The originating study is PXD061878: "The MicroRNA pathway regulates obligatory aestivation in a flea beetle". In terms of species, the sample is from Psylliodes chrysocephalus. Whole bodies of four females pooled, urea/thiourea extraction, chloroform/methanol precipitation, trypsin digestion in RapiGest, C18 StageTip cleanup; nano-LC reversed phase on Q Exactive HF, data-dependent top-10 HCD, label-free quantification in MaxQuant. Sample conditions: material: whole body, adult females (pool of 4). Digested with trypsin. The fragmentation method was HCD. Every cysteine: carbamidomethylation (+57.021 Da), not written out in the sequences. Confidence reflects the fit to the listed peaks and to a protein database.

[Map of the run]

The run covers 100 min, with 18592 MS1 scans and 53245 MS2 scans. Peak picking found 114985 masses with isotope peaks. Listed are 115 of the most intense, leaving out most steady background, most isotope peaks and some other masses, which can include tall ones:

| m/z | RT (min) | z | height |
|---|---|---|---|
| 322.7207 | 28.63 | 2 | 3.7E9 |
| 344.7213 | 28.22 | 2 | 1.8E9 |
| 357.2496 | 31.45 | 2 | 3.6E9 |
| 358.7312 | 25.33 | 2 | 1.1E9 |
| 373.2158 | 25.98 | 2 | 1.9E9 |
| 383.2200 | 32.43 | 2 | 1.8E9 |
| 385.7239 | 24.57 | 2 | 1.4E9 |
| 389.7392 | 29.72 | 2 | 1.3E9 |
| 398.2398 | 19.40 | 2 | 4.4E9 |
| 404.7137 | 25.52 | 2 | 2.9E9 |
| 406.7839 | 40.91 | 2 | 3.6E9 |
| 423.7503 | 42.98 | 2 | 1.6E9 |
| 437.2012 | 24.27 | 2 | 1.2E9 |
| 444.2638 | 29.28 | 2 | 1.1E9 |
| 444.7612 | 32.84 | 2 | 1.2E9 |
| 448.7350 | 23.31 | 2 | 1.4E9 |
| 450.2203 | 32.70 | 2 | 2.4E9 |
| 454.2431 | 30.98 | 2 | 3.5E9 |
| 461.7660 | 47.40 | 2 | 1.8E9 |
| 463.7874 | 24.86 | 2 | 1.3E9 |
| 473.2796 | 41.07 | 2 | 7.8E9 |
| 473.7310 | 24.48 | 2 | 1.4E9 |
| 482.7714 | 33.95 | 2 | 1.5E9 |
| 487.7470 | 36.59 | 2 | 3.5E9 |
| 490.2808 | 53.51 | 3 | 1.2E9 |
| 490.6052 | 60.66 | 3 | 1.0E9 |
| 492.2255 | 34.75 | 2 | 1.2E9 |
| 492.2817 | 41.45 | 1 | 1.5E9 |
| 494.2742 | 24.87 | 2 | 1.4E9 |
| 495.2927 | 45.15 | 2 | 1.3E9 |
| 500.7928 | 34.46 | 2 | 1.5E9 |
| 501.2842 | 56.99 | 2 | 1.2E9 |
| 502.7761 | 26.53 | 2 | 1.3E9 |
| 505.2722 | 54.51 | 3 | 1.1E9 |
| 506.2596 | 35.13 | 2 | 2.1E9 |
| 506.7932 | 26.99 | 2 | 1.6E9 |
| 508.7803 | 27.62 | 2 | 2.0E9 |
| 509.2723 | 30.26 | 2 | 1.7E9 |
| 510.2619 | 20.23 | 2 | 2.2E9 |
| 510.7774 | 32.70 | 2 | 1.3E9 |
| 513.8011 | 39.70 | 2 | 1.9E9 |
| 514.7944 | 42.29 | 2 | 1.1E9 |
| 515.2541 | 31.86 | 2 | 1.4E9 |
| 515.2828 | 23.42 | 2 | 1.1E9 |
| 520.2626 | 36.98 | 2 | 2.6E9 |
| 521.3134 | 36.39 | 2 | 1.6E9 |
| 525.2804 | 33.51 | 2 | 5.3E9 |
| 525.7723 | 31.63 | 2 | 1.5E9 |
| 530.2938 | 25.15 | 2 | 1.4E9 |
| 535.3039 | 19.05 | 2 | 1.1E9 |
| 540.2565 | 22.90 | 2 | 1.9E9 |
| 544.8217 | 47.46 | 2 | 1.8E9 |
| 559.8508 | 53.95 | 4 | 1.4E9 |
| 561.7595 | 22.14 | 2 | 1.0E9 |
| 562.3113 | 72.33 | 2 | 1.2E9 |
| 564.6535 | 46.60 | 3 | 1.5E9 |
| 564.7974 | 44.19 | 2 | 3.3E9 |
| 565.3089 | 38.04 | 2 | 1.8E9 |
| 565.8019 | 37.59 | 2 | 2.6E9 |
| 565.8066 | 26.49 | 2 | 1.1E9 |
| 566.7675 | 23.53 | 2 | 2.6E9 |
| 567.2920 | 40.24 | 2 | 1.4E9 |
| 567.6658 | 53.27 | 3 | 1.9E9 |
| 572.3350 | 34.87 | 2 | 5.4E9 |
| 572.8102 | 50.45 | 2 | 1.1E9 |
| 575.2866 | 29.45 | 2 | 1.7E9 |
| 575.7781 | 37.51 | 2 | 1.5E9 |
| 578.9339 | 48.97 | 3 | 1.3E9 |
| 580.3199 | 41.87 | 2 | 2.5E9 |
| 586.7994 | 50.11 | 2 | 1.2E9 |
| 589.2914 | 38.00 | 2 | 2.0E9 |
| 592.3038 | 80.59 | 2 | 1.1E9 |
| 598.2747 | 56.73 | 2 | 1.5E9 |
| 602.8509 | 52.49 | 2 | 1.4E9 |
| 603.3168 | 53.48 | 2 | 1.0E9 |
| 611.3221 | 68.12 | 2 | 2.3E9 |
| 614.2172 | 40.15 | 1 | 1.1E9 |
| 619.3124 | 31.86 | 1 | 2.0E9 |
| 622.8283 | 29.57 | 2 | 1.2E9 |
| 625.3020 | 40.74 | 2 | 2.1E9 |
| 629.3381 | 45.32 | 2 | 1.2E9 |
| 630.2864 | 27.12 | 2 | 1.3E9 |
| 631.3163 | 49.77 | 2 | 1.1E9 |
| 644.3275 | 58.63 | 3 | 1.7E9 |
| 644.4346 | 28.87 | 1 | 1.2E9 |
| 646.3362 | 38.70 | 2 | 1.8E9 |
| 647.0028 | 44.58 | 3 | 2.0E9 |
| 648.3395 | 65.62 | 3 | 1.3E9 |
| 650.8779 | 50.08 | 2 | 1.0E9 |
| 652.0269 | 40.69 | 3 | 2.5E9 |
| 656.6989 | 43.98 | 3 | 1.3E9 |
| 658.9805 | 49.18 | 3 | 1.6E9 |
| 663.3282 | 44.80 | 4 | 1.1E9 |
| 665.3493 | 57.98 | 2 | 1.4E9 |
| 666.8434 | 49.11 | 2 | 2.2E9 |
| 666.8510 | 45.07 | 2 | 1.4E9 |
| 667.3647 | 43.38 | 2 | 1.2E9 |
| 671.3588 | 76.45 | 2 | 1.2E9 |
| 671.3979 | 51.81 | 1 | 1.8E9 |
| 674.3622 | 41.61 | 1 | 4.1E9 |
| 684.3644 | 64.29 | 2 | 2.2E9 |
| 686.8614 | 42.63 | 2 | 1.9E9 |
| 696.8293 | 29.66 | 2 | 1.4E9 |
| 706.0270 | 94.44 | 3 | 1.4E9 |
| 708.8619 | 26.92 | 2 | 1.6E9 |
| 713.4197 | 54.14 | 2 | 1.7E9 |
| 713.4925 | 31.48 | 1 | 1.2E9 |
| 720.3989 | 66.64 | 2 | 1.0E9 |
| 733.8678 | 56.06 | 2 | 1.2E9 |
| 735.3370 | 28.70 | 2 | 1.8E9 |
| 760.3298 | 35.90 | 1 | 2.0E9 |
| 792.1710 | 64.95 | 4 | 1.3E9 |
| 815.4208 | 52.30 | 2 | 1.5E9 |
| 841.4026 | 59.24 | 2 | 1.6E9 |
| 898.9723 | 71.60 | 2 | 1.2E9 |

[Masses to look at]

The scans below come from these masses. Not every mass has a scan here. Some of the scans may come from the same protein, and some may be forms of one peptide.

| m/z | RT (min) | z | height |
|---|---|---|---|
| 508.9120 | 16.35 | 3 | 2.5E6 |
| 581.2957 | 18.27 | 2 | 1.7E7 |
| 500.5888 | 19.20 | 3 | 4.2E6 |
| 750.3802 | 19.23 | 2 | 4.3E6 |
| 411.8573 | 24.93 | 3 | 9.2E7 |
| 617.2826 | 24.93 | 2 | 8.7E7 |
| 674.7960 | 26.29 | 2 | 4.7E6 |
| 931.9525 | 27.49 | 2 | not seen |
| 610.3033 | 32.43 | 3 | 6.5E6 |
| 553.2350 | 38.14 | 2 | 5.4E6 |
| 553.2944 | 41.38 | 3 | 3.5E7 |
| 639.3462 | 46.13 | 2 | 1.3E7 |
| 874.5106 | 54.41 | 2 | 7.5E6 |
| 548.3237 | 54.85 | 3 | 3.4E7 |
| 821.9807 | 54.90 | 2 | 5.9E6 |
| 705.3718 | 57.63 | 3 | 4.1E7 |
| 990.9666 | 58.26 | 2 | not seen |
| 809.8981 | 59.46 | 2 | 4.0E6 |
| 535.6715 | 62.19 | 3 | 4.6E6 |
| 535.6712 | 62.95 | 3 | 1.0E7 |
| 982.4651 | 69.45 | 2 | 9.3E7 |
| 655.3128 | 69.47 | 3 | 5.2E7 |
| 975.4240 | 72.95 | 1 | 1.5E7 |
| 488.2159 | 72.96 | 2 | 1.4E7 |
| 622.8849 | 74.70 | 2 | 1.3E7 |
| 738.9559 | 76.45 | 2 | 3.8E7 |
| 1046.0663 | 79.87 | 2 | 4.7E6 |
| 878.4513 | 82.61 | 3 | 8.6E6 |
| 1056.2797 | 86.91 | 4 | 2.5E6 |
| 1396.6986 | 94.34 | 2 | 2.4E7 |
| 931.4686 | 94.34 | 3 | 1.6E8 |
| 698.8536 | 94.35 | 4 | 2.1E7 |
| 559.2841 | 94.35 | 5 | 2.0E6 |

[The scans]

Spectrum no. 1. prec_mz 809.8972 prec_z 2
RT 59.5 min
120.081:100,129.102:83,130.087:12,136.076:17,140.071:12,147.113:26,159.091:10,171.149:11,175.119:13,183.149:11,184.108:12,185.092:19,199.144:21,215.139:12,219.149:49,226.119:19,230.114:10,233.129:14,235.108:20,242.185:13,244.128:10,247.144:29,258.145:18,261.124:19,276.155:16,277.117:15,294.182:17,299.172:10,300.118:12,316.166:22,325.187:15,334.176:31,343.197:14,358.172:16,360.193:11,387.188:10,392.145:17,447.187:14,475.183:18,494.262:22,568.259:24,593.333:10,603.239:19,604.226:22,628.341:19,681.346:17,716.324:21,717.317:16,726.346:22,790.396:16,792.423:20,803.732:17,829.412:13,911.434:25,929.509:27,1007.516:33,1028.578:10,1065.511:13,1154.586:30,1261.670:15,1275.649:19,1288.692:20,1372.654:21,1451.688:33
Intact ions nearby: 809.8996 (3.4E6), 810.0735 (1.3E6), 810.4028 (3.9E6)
Identified fragments: y1 +K (147.113), y2 +F (294.182), y4 +AE (494.262), y5 +V (593.333), y7 +AQ (792.423), y9 +SQ (1007.516), y10 +F (1154.586), y12 +SM (1372.654), b2 +VF (247.144), b3 +S (334.176), y1-18 (129.102), y1-17 (130.087), b3-18 (316.166), a2 (219.149), int AQV (299.172), F immonium (120.081)
Putative peptide: VFSMFSQAQVAEFK
Probability correct: 0.99
From: EF-hand domain-containing protein (PSYICH_LOCUS14767, A0A9P0D530)

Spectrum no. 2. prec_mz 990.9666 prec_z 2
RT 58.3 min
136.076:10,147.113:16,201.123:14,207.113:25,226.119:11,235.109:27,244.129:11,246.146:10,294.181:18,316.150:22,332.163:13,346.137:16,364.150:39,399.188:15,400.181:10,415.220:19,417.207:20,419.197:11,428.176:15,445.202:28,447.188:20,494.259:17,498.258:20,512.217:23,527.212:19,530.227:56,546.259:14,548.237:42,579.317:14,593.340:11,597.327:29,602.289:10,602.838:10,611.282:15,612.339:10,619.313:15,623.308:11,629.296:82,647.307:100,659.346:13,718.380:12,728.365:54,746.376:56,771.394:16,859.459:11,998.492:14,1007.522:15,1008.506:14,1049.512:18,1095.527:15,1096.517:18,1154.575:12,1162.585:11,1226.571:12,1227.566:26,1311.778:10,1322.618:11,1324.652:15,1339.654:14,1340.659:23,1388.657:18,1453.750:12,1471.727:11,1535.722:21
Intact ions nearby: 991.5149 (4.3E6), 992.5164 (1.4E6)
Identified fragments: y1 +K (147.113), y2 +F (294.181), y4 +AE (494.259), y5 +V (593.340), y9 (1007.522), y10 +F (1154.575), y12 +SM(ox) (1388.657), y13 +F (1535.722), b4 (346.137), b5 +V (445.202), y12-64 (1324.652), y13-64 (1471.727), b5-17 (428.176), a5 (417.207)
Putative peptide: SGSNVFSM(ox)FSQAQVAEFK at M+1
Probability correct: 0.90
From: EF-hand domain-containing protein (PSYICH_LOCUS14767, A0A9P0D530)

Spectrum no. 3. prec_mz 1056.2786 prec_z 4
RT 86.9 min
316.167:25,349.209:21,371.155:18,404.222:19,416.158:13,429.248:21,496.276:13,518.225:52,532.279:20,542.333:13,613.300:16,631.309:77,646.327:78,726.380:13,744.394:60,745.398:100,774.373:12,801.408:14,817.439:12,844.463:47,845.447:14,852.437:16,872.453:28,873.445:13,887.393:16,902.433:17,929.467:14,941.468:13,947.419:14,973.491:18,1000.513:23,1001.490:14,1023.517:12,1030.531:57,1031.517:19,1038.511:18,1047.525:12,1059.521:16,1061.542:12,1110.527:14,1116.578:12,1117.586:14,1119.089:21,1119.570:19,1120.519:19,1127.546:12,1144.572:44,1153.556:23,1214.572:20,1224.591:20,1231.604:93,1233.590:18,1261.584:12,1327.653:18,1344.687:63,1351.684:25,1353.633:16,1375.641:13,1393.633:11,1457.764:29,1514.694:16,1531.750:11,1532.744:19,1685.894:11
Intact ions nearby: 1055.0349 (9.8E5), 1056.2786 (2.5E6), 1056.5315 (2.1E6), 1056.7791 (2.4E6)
Identified fragments: y3 +QTR (404.222), y4 +Q (532.279), y5 +N (646.327), y6 +V (745.398), y7 +V (844.463), y8 +E (973.491), y9 +G (1030.531), y10 +N (1144.572), y11 +S (1231.604), y12 +L (1344.687), y13 +L (1457.764), b4 (371.155), b5 +F (518.225), b6 +I (631.309), b7 +I (744.394), b8 +G (801.408), b9 +A (872.453), b10 +G (929.467), b11 +A (1000.513), b16 (1532.744), y10-17 (1127.546), y11-17 (1214.572), y12-17 (1327.653), b6-18 (613.300), b7-18 (726.380), b15-18 (1351.684), int PAF (316.167), int PAFI (429.248), int PAFII (542.333)
Putative peptide: SDPAFIIGAGAGPNTYIGVNCEGIYNLLLSNGEVVNQQTR
Probability correct: 0.99
From: DUF1907 domain-containing protein (PSYICH_LOCUS12050, A0A9P0D0Y3)

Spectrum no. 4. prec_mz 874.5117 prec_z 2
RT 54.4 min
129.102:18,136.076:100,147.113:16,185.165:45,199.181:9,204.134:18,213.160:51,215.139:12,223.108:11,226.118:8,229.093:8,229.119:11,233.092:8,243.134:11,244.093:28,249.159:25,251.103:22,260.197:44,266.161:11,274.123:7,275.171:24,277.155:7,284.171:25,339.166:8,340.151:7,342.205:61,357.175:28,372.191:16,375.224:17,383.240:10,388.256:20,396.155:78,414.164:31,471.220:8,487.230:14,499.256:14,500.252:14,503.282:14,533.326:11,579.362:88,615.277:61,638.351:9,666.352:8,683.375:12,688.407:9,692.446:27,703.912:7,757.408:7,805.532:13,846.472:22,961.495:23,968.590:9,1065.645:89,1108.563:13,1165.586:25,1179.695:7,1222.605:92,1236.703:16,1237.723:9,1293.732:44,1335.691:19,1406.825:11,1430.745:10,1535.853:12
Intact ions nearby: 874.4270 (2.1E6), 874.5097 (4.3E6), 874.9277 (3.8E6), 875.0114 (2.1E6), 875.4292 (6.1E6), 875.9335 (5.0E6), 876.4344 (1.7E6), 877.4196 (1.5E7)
Identified fragments: y1 +K (147.113), y2 +H (284.171), y3 +V (383.240), y5 +PV (579.362), y6 +L (692.446), y7 +L (805.532), y8 +Y (968.590), y9 +P (1065.645), y9^2+ (533.326), y10 +N (1179.695), y11 +G (1236.703), y12 +G (1293.732), y13 +L (1406.825), y13^2+ (703.912), y14 +E (1535.853), b2 +IV (213.160), b3 +E (342.205), b7 (683.375), y1-18 (129.102), y2-18 (266.161), b7-17 (666.352), a2 (185.165), int EL-28 (215.139), int GGN (229.093), int VE (229.119), int EL (243.134), int YL-28 (249.159), int YL (277.155), int ELGG (357.175), Y immonium (136.076)
Putative peptide: IVELGGNPYLLPVVHK
Probability correct: 0.99
From: DUF1907 domain-containing protein (PSYICH_LOCUS12050, A0A9P0D0Y3)

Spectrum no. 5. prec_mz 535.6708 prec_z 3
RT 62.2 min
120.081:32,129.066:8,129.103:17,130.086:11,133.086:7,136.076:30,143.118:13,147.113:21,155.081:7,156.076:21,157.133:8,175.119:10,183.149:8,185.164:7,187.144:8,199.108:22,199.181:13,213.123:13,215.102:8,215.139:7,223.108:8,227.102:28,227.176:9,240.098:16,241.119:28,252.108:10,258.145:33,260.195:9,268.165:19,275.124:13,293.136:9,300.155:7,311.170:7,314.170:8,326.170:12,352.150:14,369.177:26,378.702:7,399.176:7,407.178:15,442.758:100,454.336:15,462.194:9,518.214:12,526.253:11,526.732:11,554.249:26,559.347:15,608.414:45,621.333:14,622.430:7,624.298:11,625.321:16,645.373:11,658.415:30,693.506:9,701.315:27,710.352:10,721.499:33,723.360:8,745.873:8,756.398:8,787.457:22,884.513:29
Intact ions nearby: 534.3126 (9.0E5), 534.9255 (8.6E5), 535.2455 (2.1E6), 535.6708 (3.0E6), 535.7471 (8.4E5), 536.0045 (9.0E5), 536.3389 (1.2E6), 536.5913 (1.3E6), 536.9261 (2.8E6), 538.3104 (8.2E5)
Identified fragments: y1 +K (147.113), y2 +I (260.195), y5 +AEV (559.347), y6 +V (658.415), y7 +E (787.457), y8 +P (884.513), y8^2+ (442.758), b4 (454.336), b6 +PG (608.414), b7 +L (721.499), y1-18 (129.103), y1-17 (130.086), a7 (693.506), int PGL (268.165), int EVA (300.155), int PEV (326.170), int PEVAE (526.253), int PEVAEV (625.321)
Putative peptide: KLLVPGLPEVAEVIK
Probability correct: 0.99
From: DUF1907 domain-containing protein (PSYICH_LOCUS12050, A0A9P0D0Y3)

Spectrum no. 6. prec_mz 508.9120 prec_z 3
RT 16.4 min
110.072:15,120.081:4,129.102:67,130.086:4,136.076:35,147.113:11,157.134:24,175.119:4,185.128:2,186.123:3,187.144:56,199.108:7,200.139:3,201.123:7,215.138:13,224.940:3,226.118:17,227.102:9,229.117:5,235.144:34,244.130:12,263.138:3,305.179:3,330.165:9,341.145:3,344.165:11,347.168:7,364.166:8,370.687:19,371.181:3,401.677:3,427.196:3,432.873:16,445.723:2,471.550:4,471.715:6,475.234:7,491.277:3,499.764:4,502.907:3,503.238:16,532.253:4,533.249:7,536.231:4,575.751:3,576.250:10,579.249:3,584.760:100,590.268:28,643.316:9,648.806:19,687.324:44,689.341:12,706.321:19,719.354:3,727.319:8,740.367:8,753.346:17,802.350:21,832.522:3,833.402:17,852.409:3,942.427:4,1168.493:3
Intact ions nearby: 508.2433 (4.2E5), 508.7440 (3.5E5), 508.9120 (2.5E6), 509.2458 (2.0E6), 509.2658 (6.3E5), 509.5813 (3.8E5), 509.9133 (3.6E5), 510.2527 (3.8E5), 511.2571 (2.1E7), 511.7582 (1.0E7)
Identified fragments: y3 +GRD (347.168), y4 +W (533.249), y5 +G (590.268), y6 +H (727.319), y6^2+ (364.166), y8 +NT (942.427), y8^2+ (471.715), y9^2+ +E (536.231), y10 +P (1168.493), y10^2+ (584.760), y11^2+ +K (648.806), y11^3+ (432.873), y12^2+ +D (706.321), b2 +ID (229.117), y10-18^2+ (575.751), y10-17^2+ (576.250), a2 (201.123), precursor-18^3+ (502.907), precursor-17^3+ (503.238), int PEN (341.145), int PENTH (579.249), H immonium (110.072)
Putative peptide: IDKPENTHGWGRD
Probability correct: 0.99
From: DUF1907 domain-containing protein (PSYICH_LOCUS12050, A0A9P0D0Y3)

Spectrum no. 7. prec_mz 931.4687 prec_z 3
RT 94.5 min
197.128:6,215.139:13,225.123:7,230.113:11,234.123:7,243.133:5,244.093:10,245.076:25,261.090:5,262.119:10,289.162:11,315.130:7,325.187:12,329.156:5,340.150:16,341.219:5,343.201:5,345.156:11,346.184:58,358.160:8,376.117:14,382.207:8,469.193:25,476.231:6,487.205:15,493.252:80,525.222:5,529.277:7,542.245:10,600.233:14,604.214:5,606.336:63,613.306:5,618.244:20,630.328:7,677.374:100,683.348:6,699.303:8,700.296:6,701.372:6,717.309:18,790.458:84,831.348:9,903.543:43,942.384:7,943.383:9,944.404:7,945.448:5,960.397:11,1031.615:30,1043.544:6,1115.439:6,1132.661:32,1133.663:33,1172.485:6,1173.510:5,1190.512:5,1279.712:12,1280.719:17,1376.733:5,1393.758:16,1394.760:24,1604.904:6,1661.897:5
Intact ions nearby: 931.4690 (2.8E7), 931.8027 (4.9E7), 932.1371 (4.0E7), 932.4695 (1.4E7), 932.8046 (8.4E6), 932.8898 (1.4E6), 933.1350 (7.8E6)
Identified fragments: y2 +NR (289.162), y3 +G (346.184), y4 +F (493.252), y5 +L (606.336), y6 +A (677.374), y7 +L (790.458), y8 +L (903.543), y11 +FTQ (1279.712), y12 +N (1393.758), b2 +EL (243.133), b3 +D (358.160), b4 +E (487.205), b5 +M (618.244), b6 +V (717.309), b7 +N (831.348), b8 +E (960.397), y3-17 (329.156), y12-17 (1376.733), b2-18 (225.123), b3-18 (340.150), b4-18 (469.193), b5-18 (600.233), b6-18 (699.303), b8-18 (942.384), b11-17 (1172.485), a2 (215.139), int TQ (230.113), int NF-28 (234.123), int NE (244.093), int DE (245.076), int EM (261.090), int NF (262.119), int NEA (315.130), int PIN (325.187), int MVN (345.156), int DEM (376.117), int GPIN (382.207), y11 13C (1280.719), y12 13C (1394.760)
Putative peptide: ELDEMVNEATGPINFTQLLALFGNR
Probability correct: 0.99
From: EF-hand domain-containing protein (PSYICH_LOCUS14767, A0A9P0D530)

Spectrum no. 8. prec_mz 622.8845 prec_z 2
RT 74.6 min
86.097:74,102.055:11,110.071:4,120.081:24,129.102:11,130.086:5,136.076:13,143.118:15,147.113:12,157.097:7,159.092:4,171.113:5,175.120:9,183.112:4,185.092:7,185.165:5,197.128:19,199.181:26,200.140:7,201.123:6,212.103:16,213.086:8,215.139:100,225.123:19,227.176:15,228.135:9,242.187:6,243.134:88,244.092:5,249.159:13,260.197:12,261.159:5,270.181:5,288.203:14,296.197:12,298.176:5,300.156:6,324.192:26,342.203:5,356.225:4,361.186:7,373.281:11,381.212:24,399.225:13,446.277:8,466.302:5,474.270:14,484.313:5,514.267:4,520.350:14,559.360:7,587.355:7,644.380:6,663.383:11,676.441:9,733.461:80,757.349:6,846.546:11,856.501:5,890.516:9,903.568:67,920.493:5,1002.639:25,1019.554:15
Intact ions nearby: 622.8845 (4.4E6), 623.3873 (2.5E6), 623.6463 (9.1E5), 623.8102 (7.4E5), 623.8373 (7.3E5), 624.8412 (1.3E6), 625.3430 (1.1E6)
Identified fragments: y1 +K (147.113), y2 +L (260.197), y3 +L (373.281), y4 +F (520.350), y6 +GV (676.441), y7 +G (733.461), y8 +I (846.546), y9 +G (903.568), y10 +V (1002.639), b2 +EL (243.134), b3 +V (342.203), b4 +G (399.225), y1-18 (129.102), y1-17 (130.086), y2-18 (242.187), b2-18 (225.123), b3-18 (324.192), b4-18 (381.212), a1 (102.055), a2 (215.139), int GI-28 (143.118), int VG (157.097), int GI (171.113), int LL-28 (199.181), int LL (227.176), int GIG (228.135), int FL (261.159), int LVG (270.181), int GGVF (361.186), L/I immonium (86.097), F immonium (120.081)
Putative peptide: ELVGIGGVFLLK
Probability correct: 0.99
From: DUF1907 domain-containing protein (PSYICH_LOCUS12050, A0A9P0D0Y3)

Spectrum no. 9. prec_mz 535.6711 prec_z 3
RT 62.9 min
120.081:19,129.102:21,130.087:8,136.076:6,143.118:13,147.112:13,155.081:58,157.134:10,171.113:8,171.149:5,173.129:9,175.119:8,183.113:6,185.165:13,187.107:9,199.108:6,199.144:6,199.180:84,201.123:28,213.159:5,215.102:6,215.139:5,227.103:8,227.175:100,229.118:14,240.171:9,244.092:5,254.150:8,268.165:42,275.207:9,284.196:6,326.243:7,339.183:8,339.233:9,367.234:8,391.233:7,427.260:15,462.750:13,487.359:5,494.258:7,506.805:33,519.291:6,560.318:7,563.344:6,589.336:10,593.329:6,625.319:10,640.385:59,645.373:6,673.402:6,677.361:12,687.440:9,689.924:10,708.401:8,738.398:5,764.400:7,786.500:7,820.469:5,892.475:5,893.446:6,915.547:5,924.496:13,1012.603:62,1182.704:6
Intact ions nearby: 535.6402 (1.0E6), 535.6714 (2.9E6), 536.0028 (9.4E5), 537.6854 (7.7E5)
Identified fragments: y1 +K (147.112), y2 +K (275.207), y4 +VI (487.359), y6 +AE (687.440), y7 +V (786.500), y8 +E (915.547), y9 +P (1012.603), y9^2+ (506.805), y10^2+ +L (563.344), y11 +G (1182.704), y12^2+ +P (640.385), y12^3+ (427.260), y13^2+ +V (689.924), b2 +LL (227.175), b3 +V (326.243), y1-18 (129.102), y1-17 (130.087), a2 (199.180), int PG (155.081), int LV-28 (185.165), int PE-28 (199.108), int EV-28 (201.123), int LV (213.159), int PE (227.103), int EV (229.118), int VPG (254.150), int PGL (268.165), int LVPG (367.234), int PGLPE (494.258), int PGLPEV (593.329), int PEVAEV (625.319)
Putative peptide: LLVPGLPEVAEVIKK
Probability correct: 0.99
From: DUF1907 domain-containing protein (PSYICH_LOCUS12050, A0A9P0D0Y3)
Likely interfering peptide: GLILHNIKPSNIDVGADLTVVLPTHPTPFK/6 at m/z 535.31, with b2 (171.113), b3 (284.196), y3 (391.233), y5 (589.336), y8 (924.496)

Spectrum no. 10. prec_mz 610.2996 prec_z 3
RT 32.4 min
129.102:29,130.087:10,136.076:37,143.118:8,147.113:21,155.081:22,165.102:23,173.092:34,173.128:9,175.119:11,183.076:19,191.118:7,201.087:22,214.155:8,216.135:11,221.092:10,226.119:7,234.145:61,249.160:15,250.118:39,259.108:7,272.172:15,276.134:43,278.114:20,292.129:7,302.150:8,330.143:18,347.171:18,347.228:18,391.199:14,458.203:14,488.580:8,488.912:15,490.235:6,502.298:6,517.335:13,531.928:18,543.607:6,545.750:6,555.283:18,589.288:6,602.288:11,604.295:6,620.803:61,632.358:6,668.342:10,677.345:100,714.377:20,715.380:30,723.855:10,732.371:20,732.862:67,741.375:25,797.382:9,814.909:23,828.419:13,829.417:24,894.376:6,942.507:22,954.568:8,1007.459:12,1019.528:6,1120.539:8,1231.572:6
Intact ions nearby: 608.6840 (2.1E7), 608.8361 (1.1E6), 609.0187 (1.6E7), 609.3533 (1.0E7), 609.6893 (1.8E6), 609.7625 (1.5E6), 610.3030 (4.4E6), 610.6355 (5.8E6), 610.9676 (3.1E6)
Identified fragments: y1 +K (147.113), y2 +S (234.145), y3 +I (347.228), y5 +GI (517.335), y6 +D (632.358), y10^2+ (555.283), y11^2+ +M (620.803), y12^2+ +L (677.345), y13^2+ +Q (741.375), y14^2+ +F (814.909), y14^3+ (543.607), b2 +EA (201.087), y1-18 (129.102), y1-17 (130.087), y2-18 (216.135), y12-18^2+ (668.342), y13-18^2+ (732.371), y13-17^2+ (732.862), b2-18 (183.076), b3-18 (330.143), b4-18 (458.203), a2 (173.092), precursor-18^3+ (604.295), int D(-h2o)K (226.119), int FQ (276.134), int AFQ (347.171)
Putative peptide: EAFQLMDHD(-h2o)KDGIISK
Probability correct: 0.40
Next best: EAFQLMD(-h2o)HDKDGIISK (prob. 0.40)
From: EF-hand domain-containing protein (PSYICH_LOCUS14767, A0A9P0D530)

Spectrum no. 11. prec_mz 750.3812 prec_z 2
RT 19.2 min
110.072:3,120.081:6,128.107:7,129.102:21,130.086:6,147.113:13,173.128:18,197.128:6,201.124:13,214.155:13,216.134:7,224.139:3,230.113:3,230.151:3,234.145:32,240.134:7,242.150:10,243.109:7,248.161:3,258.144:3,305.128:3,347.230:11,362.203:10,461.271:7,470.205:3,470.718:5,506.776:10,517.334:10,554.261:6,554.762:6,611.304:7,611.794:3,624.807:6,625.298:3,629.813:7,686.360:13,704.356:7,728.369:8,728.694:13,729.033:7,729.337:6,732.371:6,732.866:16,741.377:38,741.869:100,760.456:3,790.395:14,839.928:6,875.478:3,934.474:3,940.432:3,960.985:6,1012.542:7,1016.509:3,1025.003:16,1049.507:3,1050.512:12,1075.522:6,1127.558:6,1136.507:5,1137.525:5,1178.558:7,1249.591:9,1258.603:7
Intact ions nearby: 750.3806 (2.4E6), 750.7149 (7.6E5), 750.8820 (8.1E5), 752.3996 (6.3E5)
Identified fragments: y1 +K (147.113), y2 +S (234.145), y3 +I (347.230), y5 +GI (517.334), y7 +KD (760.456), y8 +D (875.478), y9 +H (1012.542), y9^2+ (506.776), y10 +D (1127.558), y11 +M (1258.603), y11^2+ (629.813), y12^2+ +L (686.360), b2 +QL (242.150), y1-18 (129.102), y1-17 (130.086), y2-18 (216.134), b2-18 (224.139), b4-18 (470.205), b10-17 (1136.507), b11-17 (1249.591), b11-18^2+ (624.807), b11-17^2+ (625.298), a2 (214.155), precursor-18^2+ (741.377), precursor-17^2+ (741.869), int IS-28 (173.128), int IS (201.124), H immonium (110.072)
Putative peptide: QLMDHDKDGIISK
Probability correct: 0.99
From: EF-hand domain-containing protein (PSYICH_LOCUS14767, A0A9P0D530)

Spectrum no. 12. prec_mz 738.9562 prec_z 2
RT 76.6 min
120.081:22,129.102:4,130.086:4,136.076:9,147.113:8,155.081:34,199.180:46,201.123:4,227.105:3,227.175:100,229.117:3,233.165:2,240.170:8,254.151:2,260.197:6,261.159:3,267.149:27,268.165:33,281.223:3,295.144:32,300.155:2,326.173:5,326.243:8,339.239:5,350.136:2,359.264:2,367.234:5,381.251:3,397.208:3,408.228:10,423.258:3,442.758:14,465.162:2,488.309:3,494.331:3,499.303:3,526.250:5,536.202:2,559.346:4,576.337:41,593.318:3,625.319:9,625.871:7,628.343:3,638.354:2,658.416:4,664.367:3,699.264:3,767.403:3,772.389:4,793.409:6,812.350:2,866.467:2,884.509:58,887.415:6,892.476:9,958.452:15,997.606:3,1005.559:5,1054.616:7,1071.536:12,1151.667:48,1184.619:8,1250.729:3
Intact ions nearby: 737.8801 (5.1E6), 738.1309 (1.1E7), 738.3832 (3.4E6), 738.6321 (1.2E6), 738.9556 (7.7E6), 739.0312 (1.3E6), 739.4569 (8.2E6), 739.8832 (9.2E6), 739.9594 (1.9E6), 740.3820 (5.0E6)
Relative to scan 5, this peptide measures about 128.09 Da lighter. Recurring here: scan 5's y1, y2, y5, y6, y8 and y8^2+. Shifted by that mass: that scan's b4 to 326.243 (b3 here).
Identified fragments: y1 +K (147.113), y2 +I (260.197), y3 +V (359.264), y4 +E (488.309), y5 +A (559.346), y6 +V (658.416), y8 +PE (884.509), y8^2+ (442.758), y9^2+ +L (499.303), y10 +G (1054.616), y11 +P (1151.667), y11^2+ (576.337), y12 +V (1250.729), y12^2+ (625.871), b2 +LL (227.175), b3 +V (326.243), y1-18 (129.102), y1-17 (130.086), a2 (199.180), int PG (155.081), int EV-28 (201.123), int PE (227.105), int EV (229.117), int VPG (254.151), int PGL (268.165), int EVA (300.155), int PEV (326.173), int LVPG (367.234), int GLPE (397.208), int PEVAE (526.250), int PEVAEV (625.319)
Putative peptide: LLVPGLPEVAEVIK
Probability correct: 0.99
From: DUF1907 domain-containing protein (PSYICH_LOCUS12050, A0A9P0D0Y3)

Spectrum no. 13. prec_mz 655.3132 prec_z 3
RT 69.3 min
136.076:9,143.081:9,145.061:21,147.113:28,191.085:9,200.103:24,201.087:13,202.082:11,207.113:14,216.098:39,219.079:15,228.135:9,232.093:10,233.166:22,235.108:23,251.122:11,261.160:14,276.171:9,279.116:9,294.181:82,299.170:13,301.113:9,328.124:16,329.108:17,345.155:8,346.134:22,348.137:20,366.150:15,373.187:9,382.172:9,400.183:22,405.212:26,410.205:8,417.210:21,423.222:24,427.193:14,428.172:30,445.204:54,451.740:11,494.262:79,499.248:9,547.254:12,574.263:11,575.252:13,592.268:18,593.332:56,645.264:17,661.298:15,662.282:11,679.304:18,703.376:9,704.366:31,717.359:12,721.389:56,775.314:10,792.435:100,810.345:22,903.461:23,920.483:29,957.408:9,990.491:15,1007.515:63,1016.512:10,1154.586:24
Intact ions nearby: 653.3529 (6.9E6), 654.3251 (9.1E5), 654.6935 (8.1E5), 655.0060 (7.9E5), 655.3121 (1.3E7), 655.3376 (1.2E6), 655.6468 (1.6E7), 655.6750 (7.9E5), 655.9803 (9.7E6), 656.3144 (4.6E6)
Against scan 1, this peptide measures about 345.14 Da heavier. The peaks in common include that scan's y1, y2, y4, y5, y9 and y10. Moved by the same mass: that scan's b2 to 592.268 (b6 here), b3 to 679.304 (b7 here).
Identified fragments: y1 +K (147.113), y2 +F (294.181), y3 +E (423.222), y4 +A (494.262), y5 +V (593.332), y6 +Q (721.389), y8 +QA (920.483), y9 +S (1007.515), y10 +F (1154.586), b2 +SG (145.061), b3 +S (232.093), b4 +N (346.134), b5 +V (445.204), b6 +F (592.268), b7 +S (679.304), b8 +M (810.345), b9 +F (957.408), y2-18 (276.171), y3-18 (405.212), y6-18 (703.376), y6-17 (704.366), y8-17 (903.461), y8-18^2+ (451.740), y9-17 (990.491), b4-18 (328.124), b4-17 (329.108), b5-18 (427.193), b5-17 (428.172), b6-18 (574.263), b6-17 (575.252), b7-18 (661.298), b7-17 (662.282), a5 (417.210), int SM-28 (191.085), int QA (200.103), int AE (201.087), int SN (202.082), int FS-28 (207.113), int SQ (216.098), int SM (219.079), int QV (228.135), int FS (235.108), int MF-28 (251.122), int MF (279.116), int AQV (299.170), int FSM-18 (348.137), int FSM (366.150)
Putative peptide: SGSNVFSMFSQAQVAEFK
Probability correct: 0.99
From: EF-hand domain-containing protein (PSYICH_LOCUS14767, A0A9P0D530)

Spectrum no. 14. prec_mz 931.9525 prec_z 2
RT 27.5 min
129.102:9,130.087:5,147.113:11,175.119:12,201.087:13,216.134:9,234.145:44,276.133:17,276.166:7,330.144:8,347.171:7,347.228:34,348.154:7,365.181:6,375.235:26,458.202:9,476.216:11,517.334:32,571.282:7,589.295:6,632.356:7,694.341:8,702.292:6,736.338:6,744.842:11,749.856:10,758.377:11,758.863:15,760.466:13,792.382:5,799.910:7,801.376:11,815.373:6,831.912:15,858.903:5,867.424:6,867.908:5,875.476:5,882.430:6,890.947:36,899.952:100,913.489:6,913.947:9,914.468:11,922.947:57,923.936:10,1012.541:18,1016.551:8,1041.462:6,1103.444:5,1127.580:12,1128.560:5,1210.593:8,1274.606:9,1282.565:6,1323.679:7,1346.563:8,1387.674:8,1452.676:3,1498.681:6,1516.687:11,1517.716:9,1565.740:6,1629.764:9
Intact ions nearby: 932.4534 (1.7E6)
Compared with scan 11, this peptide measures about 363.14 Da heavier. Shared peaks include scan 11's y1, y2, y3, y5, y7, y8, y9 and y10.
Identified fragments: y1 +K (147.113), y2 +S (234.145), y3 +I (347.228), y5 +GI (517.334), y6 +D (632.356), y7 +K (760.466), y8 +D (875.476), y9 +H (1012.541), y10 +D (1127.580), y11 +M(ox) (1274.606), y12 +L (1387.674), y12^2+ (694.341), y13^2+ +Q (758.377), y14^2+ +F (831.912), y15^2+ +A (867.424), b2 +EA (201.087), b3 +F (348.154), b4 +Q (476.216), b5 +L (589.295), b6 +M(ox) (736.338), b9 +DHD (1103.444), b11 +KD (1346.563), b12^2+ +G (702.292), b13 +I (1516.687), b14 +I (1629.764), b14^2+ (815.373), b15^2+ +S (858.903), y1-18 (129.102), y1-17 (130.087), y2-18 (216.134), y13-17^2+ (749.856), y14-64^2+ (799.910), b3-18 (330.144), b4-18 (458.202), b5-18 (571.282), b11-64 (1282.565), b13-64 (1452.676), b13-18 (1498.681), precursor-64^2+ (899.952), precursor-18^2+ (922.947), int FQ (276.133), int AFQ (347.171)
Putative peptide: EAFQLM(ox)DHDKDGIISK
Probability correct: 0.99
From: EF-hand domain-containing protein (PSYICH_LOCUS14767, A0A9P0D530)

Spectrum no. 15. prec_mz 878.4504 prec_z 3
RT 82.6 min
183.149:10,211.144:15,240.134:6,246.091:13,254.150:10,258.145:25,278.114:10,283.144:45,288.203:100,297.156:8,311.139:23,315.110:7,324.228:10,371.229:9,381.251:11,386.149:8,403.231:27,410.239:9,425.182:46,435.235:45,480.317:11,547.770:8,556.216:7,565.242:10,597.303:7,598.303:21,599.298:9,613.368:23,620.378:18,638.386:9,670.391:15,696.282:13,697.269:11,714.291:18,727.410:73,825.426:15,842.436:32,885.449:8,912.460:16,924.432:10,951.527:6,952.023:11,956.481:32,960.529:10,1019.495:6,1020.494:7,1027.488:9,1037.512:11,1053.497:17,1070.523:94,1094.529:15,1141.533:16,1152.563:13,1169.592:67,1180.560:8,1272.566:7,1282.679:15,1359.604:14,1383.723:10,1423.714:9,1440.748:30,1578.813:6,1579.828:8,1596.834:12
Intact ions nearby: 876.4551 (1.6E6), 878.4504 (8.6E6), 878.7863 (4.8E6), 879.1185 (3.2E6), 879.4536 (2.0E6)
Identified fragments: y2 +LR (288.203), y3 +D (403.231), y5 +PL (613.368), y6 +G (670.391), y7 +G (727.410), y8 +D (842.436), y9 +N (956.481), y10 +N (1070.523), y11 +V (1169.592), y12 +L (1282.679), y13 +T (1383.723), y14 +G (1440.748), y16 +GV (1596.834), y19^2+ +PLI (960.529), b2 +FY (311.139), b3 +N (425.182), b6 +MSA (714.291), b8 +PL (924.432), b9 +I (1037.512), b10 +G (1094.529), y10-17 (1053.497), y11-17 (1152.563), y14-17 (1423.714), y16-18 (1578.813), y19-18^2+ (951.527), y19-17^2+ (952.023), b6-18 (696.282), b6-17 (697.269), b9-18 (1019.495), b9-17 (1020.494), a2 (283.144), int PL-28 (183.149), int PL (211.144), int VGT-18 (240.134), int NM (246.091), int VGT (258.145), int YN (278.114), int PLI (324.228), int VGTL (371.229), int PLIG (381.251), int PLIGV (480.317), y16-18 13C (1579.828)
Putative peptide: FYNMSAPLIGVGTLVNNDGGPLDLR
Probability correct: 0.99
From: DUF1907 domain-containing protein (PSYICH_LOCUS12050, A0A9P0D0Y3)

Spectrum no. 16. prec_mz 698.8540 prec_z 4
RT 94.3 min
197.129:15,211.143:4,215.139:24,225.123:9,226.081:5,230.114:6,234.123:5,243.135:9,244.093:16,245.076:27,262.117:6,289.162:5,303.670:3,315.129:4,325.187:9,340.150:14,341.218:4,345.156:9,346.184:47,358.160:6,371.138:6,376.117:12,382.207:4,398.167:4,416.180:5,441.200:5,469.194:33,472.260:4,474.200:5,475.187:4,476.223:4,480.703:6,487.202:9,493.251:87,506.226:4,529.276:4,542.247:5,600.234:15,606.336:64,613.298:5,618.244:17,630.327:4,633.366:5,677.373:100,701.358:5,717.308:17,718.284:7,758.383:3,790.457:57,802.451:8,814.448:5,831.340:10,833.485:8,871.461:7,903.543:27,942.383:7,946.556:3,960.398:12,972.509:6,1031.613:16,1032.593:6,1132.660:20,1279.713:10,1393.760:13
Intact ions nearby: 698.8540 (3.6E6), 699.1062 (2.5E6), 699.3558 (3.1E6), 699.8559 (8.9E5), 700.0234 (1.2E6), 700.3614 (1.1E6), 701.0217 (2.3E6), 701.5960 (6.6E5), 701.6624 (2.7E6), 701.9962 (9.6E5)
The same neutral mass as scan 7, at another charge and at about the same time. Shared peaks include scan 7's y3, y4, y5, y6, y7, y8, y11 and y12.
Identified fragments: y2 +NR (289.162), y3 +G (346.184), y4 +F (493.251), y5 +L (606.336), y5^2+ (303.670), y6 +A (677.373), y7 +L (790.457), y8 +L (903.543), y11 +FTQ (1279.713), y12 +N (1393.760), y14^2+ +PI (802.451), b2 +EL (243.135), b3 +D (358.160), b4 +E (487.202), b5 +M (618.244), b6 +V (717.308), b8 +NE (960.398), y4-17 (476.223), b2-18 (225.123), b3-18 (340.150), b4-18 (469.194), b5-18 (600.234), b8-18 (942.383), a2 (215.139), int PI (211.143), int NE-18 (226.081), int TQ (230.114), int NF-28 (234.123), int NE (244.093), int DE (245.076), int NF (262.117), int NEA (315.129), int PIN (325.187), int DEM (376.117), int GPIN (382.207), int NEAT (416.180), int EMVN (474.200), int DEMV (475.187), int PINFTQ (701.358)
Putative peptide: ELDEMVNEATGPINFTQLLALFGNR
Probability correct: 0.99
From: EF-hand domain-containing protein (PSYICH_LOCUS14767, A0A9P0D530)

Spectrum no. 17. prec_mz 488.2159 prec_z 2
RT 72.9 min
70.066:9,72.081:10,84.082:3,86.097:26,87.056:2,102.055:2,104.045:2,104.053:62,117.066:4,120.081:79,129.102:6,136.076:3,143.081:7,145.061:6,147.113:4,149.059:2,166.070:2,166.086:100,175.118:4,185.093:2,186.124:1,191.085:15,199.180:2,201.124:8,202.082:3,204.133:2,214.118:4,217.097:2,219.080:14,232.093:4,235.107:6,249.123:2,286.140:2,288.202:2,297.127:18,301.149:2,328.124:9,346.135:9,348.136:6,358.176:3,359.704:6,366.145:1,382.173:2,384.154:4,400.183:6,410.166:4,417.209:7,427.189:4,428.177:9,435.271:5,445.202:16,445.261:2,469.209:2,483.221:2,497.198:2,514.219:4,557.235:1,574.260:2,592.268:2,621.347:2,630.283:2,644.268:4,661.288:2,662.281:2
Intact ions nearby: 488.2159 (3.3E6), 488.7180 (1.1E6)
Against scan 13, this peptide measures about 988.50 Da lighter. Shared peaks include that scan's b2, b3, b4, b5 and b6. Moved by the same mass: scan 13's y10 to 166.086 (y1 here).
Identified fragments: y1 +F (166.086), y2 +M (297.127), y3 +S (384.154), b2 +SG (145.061), b3 +S (232.093), b4 +N (346.135), b5 +V (445.202), b6 +F (592.268), y3-18 (366.145), b4-18 (328.124), b5-18 (427.189), b5-17 (428.177), b6-18 (574.260), b7-18 (661.288), b7-17 (662.281), a2 (117.066), a5 (417.209), int NV-28 (186.124), int SM-28 (191.085), int SN (202.082), int NV (214.118), int FS-18 (217.097), int SM (219.080), int FS (235.107), int SNV (301.149), V immonium (72.081), N immonium (87.056), M immonium (104.053), F immonium (120.081)
Putative peptide: SGSNVFSMF
Probability correct: 0.99
From: EF-hand domain-containing protein (PSYICH_LOCUS14767, A0A9P0D530)

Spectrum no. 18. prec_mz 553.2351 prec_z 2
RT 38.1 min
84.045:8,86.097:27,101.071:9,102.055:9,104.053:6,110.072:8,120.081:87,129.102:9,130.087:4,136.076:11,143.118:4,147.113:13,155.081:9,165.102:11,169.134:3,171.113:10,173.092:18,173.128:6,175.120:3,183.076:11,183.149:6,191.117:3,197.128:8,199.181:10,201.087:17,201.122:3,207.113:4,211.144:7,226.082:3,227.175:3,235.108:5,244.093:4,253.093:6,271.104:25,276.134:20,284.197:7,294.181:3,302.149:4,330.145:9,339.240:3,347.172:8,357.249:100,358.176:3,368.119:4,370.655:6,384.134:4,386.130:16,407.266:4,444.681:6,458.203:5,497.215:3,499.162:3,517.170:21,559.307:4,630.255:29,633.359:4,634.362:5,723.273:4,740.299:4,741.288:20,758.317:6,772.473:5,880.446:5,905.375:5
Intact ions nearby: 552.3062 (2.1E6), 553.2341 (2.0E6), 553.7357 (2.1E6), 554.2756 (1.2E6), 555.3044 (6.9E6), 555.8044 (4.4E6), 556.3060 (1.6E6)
Identified fragments: y2 +HD (271.104), y3 +D (386.130), y4 +M (517.170), y5 +L (630.255), y6 +Q (758.317), y7 +F (905.375), b2 +EA (201.087), y2-18 (253.093), y3-18 (368.119), y4-18 (499.162), y6-18 (740.299), y6-17 (741.288), y6-18^2+ (370.655), y7-17^2+ (444.681), b2-18 (183.076), b3-18 (330.145), b4-18 (458.203), a1 (102.055), a2 (173.092), int FQ (276.134), int AFQ (347.172), int MDH (384.134), int LMDH (497.215), E-18 immonium (84.045), L/I immonium (86.097), Q immonium (101.071), M immonium (104.053), H immonium (110.072), F immonium (120.081)
Putative peptide: EAFQLMDHD
Probability correct: 0.99
From: EF-hand domain-containing protein (PSYICH_LOCUS14767, A0A9P0D530)

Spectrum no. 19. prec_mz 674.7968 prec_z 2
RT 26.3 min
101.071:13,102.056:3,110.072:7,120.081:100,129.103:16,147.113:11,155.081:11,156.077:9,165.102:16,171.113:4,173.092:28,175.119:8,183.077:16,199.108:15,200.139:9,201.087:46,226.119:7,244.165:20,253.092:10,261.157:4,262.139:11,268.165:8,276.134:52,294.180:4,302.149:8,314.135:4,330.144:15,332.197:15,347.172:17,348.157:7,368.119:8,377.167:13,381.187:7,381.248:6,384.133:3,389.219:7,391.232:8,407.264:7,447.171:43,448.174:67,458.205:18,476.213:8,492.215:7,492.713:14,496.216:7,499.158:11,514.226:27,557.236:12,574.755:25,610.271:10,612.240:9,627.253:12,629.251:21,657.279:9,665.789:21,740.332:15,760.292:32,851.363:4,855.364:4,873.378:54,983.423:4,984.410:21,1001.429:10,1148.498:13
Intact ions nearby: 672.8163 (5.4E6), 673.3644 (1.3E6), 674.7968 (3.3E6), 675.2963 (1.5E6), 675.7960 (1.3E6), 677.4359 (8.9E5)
Relative to scan 18, this peptide measures about 243.12 Da heavier. The peaks in common include that scan's b2. Shifted by that mass: scan 18's y2 to 514.226 (y4 here), y3 to 629.251 (y5 here), y4 to 760.292 (y6 here), y5 to 873.378 (y7 here), y6 to 1001.429 (y8 here).
Identified fragments: y2 +KD (262.139), y3 +D (377.167), y4 +H (514.226), y5 +D (629.251), y6 +M (760.292), y7 +L (873.378), y8 +Q (1001.429), y9 +F (1148.498), y9^2+ (574.755), y10^2+ +A (610.271), b2 +EA (201.087), b3 +F (348.157), b4 +Q (476.213), y4-18 (496.216), y7-18 (855.364), y8-18 (983.423), y8-17 (984.410), y8-18^2+ (492.215), y8-17^2+ (492.713), b2-18 (183.077), b3-18 (330.144), b4-18 (458.205), a1 (102.056), a2 (173.092), precursor-18^2+ (665.789), int DH (253.092), int FQ (276.134), int AFQ (347.172), int DHD (368.119), int HDK (381.187), int MDH (384.133), int FQL (389.219), int MDHD (499.158), Q immonium (101.071), H immonium (110.072), F immonium (120.081)
Putative peptide: EAFQLMDHDKD
Probability correct: 0.99
From: EF-hand domain-containing protein (PSYICH_LOCUS14767, A0A9P0D530)

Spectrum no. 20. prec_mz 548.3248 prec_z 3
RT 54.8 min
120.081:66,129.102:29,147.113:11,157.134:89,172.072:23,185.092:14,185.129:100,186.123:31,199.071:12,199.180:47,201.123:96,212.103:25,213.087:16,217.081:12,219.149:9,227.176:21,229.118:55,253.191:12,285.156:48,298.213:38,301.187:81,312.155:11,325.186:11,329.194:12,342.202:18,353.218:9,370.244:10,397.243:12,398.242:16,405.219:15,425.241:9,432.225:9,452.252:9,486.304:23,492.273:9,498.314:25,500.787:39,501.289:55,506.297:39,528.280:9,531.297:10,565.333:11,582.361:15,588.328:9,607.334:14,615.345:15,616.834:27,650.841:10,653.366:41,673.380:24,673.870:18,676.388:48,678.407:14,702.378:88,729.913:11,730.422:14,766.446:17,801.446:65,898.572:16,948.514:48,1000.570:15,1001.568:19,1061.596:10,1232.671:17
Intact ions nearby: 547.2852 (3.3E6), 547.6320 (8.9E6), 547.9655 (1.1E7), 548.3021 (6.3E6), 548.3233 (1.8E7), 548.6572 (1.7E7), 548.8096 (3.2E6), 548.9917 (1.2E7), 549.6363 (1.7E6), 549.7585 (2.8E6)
Identified fragments: y1 +K (147.113), y3 +PG (301.187), y5 +GK (486.304), y6 +E (615.345), y7 +S (702.378), y8 +V (801.446), y9 +F (948.514), y10 +L (1061.596), y10^2+ (531.297), y11^2+ +N (588.328), y12 +G (1232.671), y12^2+ (616.834), y13^2+ +L (673.380), y14^2+ +L (729.913), b2 +LA (185.129), b3 +L (298.213), b6 +LGN (582.361), y1-18 (129.102), y2-18 (186.123), b6-17 (565.333), a2 (157.134), int GN (172.072), int SE-18 (199.071), int LL-28 (199.180), int SE (217.081), int LL (227.176), int LGN (285.156), int LLGN (398.242), int GNLF (432.225), F immonium (120.081)
Putative peptide: LALLGNLFVSEGKPGK
Probability correct: 0.99
From: DUF1907 domain-containing protein (PSYICH_LOCUS12050, A0A9P0D0Y3)

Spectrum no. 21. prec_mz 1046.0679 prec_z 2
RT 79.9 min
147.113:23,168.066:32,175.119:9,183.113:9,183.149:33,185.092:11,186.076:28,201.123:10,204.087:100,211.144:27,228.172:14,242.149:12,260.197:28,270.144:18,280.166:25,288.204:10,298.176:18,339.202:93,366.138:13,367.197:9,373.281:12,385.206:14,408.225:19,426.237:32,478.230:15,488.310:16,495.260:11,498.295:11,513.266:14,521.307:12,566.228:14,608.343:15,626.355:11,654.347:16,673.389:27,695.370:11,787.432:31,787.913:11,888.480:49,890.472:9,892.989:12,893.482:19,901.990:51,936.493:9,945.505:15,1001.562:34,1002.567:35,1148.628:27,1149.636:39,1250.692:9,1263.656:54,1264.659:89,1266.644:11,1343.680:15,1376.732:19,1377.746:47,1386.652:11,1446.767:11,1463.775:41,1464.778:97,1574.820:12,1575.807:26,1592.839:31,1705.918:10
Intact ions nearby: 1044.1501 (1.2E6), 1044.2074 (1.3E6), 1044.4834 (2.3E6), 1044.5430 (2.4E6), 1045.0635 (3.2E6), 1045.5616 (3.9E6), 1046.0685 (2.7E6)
Identified fragments: nothing assigned
Putative peptide: no confident match

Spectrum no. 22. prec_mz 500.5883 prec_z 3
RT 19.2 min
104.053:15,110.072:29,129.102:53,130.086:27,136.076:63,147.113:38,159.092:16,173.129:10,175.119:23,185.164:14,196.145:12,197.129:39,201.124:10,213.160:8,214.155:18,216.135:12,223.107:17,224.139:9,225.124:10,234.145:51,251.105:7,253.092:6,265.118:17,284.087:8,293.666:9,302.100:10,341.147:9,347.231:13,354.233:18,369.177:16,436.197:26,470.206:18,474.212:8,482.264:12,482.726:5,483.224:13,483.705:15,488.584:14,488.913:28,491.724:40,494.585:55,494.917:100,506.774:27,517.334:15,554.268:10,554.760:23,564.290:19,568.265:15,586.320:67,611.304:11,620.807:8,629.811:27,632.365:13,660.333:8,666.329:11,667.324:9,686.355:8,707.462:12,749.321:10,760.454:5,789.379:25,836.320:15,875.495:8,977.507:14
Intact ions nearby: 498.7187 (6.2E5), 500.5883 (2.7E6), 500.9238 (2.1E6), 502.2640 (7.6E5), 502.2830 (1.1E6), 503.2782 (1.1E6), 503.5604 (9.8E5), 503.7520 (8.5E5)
The same neutral mass as scan 11, at another charge and at about the same time. Recurring here: that scan's y2, y3, y5, y7, y8, y9^2+, y11^2+ and y12^2+.
Identified fragments: y1 +K (147.113), y2 +S (234.145), y3 +I (347.231), y5 +GI (517.334), y6 +D (632.365), y7 +K (760.454), y8 +D (875.495), y9^2+ +H (506.774), y10^2+ +D (564.290), y11^2+ +M (629.811), y12^2+ +L (686.355), y1-18 (129.102), y1-17 (130.086), y2-18 (216.135), y11-18^2+ (620.807), b2-18 (224.139), b2-17 (225.124), b4-18 (470.206), b8-17^2+ (483.705), b10-18^2+ (568.265), a2 (214.155), precursor-18^3+ (494.585), precursor-17^3+ (494.917), int IS-28 (173.129), int IS (201.124), int DH (253.092), M immonium (104.053), H immonium (110.072)
Putative peptide: QLMDHDKDGIISK
Probability correct: 0.99
From: EF-hand domain-containing protein (PSYICH_LOCUS14767, A0A9P0D530)

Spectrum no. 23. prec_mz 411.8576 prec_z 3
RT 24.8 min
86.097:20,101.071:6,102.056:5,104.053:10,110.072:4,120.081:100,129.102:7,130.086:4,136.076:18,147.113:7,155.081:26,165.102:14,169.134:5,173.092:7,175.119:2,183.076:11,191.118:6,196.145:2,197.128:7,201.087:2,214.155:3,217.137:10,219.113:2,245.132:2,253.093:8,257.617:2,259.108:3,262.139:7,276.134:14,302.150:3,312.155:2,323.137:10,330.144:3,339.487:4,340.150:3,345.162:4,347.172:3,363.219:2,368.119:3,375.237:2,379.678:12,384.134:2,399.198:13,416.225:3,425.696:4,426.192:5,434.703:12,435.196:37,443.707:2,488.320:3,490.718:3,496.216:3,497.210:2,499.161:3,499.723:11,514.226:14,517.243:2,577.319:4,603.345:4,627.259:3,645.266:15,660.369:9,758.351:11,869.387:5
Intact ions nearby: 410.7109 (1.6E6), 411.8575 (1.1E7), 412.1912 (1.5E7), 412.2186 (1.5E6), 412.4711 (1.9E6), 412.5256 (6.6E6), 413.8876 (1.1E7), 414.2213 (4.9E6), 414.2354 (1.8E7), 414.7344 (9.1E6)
Against scan 19, this peptide measures about 115.03 Da lighter. Recurring here: that scan's b2. Shifted by that mass: that scan's y2 to 147.113 (y1 here), y3 to 262.139 (y2 here), y4 to 399.198 (y3 here), y5 to 514.226 (y4 here), y6 to 645.266 (y5 here).
Identified fragments: y1 +K (147.113), y2 +D (262.139), y3 +H (399.198), y4 +D (514.226), y4^2+ (257.617), y5 +M (645.266), y5^2+ (323.137), y6 +L (758.351), y6^2+ (379.678), y7^2+ +Q (443.707), y8^2+ +F (517.243), y8^3+ (345.162), b2 +EA (201.087), y1-18 (129.102), y1-17 (130.086), y4-18 (496.216), y5-18 (627.259), y7-17 (869.387), y7-18^2+ (434.703), y7-17^2+ (435.196), b2-18 (183.076), b3-18 (330.144), a1 (102.056), a2 (173.092), int AF-28 (191.118), int LM-28 (217.137), int AF (219.113), int LM (245.132), int DH (253.093), int FQ (276.134), int AFQ (347.172), int DHD (368.119), int MDH (384.134), int MDHD (499.161), L/I immonium (86.097), Q immonium (101.071), M immonium (104.053), H immonium (110.072), F immonium (120.081)
Putative peptide: EAFQLMDHDK
Probability correct: 0.99
From: EF-hand domain-containing protein (PSYICH_LOCUS14767, A0A9P0D530)

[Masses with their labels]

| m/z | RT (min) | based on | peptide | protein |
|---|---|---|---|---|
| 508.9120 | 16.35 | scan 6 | IDKPENTHGWGRD | DUF1907 domain-containing protein (A0A9P0D0Y3) |
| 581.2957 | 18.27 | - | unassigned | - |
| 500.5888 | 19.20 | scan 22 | QLMDHDKDGIISK | EF-hand domain-containing protein (A0A9P0D530) |
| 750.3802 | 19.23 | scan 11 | QLMDHDKDGIISK | EF-hand domain-containing protein (A0A9P0D530) |
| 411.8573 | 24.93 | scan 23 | EAFQLMDHDK | EF-hand domain-containing protein (A0A9P0D530) |
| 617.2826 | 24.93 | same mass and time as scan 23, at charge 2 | EAFQLMDHDK | EF-hand domain-containing protein (A0A9P0D530) |
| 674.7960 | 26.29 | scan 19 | EAFQLMDHDKD | EF-hand domain-containing protein (A0A9P0D530) |
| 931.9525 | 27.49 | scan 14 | EAFQLM(ox)DHDKDGIISK | EF-hand domain-containing protein (A0A9P0D530) |
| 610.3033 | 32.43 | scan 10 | EAFQLMDHD(-h2o)KDGIISK (site uncertain) | EF-hand domain-containing protein (A0A9P0D530) |
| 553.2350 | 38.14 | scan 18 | EAFQLMDHD | EF-hand domain-containing protein (A0A9P0D530) |
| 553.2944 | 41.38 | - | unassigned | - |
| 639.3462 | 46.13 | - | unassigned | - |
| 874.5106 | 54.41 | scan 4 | IVELGGNPYLLPVVHK | DUF1907 domain-containing protein (A0A9P0D0Y3) |
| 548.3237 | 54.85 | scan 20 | LALLGNLFVSEGKPGK | DUF1907 domain-containing protein (A0A9P0D0Y3) |
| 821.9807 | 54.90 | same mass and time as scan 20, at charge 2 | LALLGNLFVSEGKPGK | DUF1907 domain-containing protein (A0A9P0D0Y3) |
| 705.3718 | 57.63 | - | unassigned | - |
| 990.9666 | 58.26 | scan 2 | SGSNVFSM(ox)FSQAQVAEFK at M+1 | EF-hand domain-containing protein (A0A9P0D530) |
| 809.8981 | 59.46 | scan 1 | VFSMFSQAQVAEFK | EF-hand domain-containing protein (A0A9P0D530) |
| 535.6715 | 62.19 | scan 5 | KLLVPGLPEVAEVIK | DUF1907 domain-containing protein (A0A9P0D0Y3) |
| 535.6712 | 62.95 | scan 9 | LLVPGLPEVAEVIKK | DUF1907 domain-containing protein (A0A9P0D0Y3) |
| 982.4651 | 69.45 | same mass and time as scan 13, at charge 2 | SGSNVFSMFSQAQVAEFK | EF-hand domain-containing protein (A0A9P0D530) |
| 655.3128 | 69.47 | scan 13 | SGSNVFSMFSQAQVAEFK | EF-hand domain-containing protein (A0A9P0D530) |
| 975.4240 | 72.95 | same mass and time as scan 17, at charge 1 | SGSNVFSMF | EF-hand domain-containing protein (A0A9P0D530) |
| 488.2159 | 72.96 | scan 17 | SGSNVFSMF | EF-hand domain-containing protein (A0A9P0D530) |
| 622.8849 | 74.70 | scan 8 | ELVGIGGVFLLK | DUF1907 domain-containing protein (A0A9P0D0Y3) |
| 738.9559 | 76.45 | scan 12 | LLVPGLPEVAEVIK | DUF1907 domain-containing protein (A0A9P0D0Y3) |
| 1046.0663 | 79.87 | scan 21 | unassigned | - |
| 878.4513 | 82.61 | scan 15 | FYNMSAPLIGVGTLVNNDGGPLDLR | DUF1907 domain-containing protein (A0A9P0D0Y3) |
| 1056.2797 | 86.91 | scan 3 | SDPAFIIGAGAGPNTYIGVNCEGIYNLLLSNGEVVNQQTR | DUF1907 domain-containing protein (A0A9P0D0Y3) |
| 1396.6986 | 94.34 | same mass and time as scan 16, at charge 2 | ELDEMVNEATGPINFTQLLALFGNR | EF-hand domain-containing protein (A0A9P0D530) |
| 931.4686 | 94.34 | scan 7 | ELDEMVNEATGPINFTQLLALFGNR | EF-hand domain-containing protein (A0A9P0D530) |
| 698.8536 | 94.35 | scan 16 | ELDEMVNEATGPINFTQLLALFGNR | EF-hand domain-containing protein (A0A9P0D530) |
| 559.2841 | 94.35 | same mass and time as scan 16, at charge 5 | ELDEMVNEATGPINFTQLLALFGNR | EF-hand domain-containing protein (A0A9P0D530) |

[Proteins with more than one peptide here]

- Scans 1, 2, 7, 10, 11, 13, 14, 16, 17, 18, 19, 22 and 23: 9 peptides of EF-hand domain-containing protein (PSYICH_LOCUS14767, A0A9P0D530). These scans cover residues 41-74 and 92-116 of its 198 residues.
- Scans 3, 4, 5, 6, 8, 9, 12, 15 and 20: 9 peptides of DUF1907 domain-containing protein (PSYICH_LOCUS12050, A0A9P0D0Y3). These scans cover residues 32-47, 84-99, 114-153, 176-191, 220-231, 260-284 and 324-336 of its 336 residues.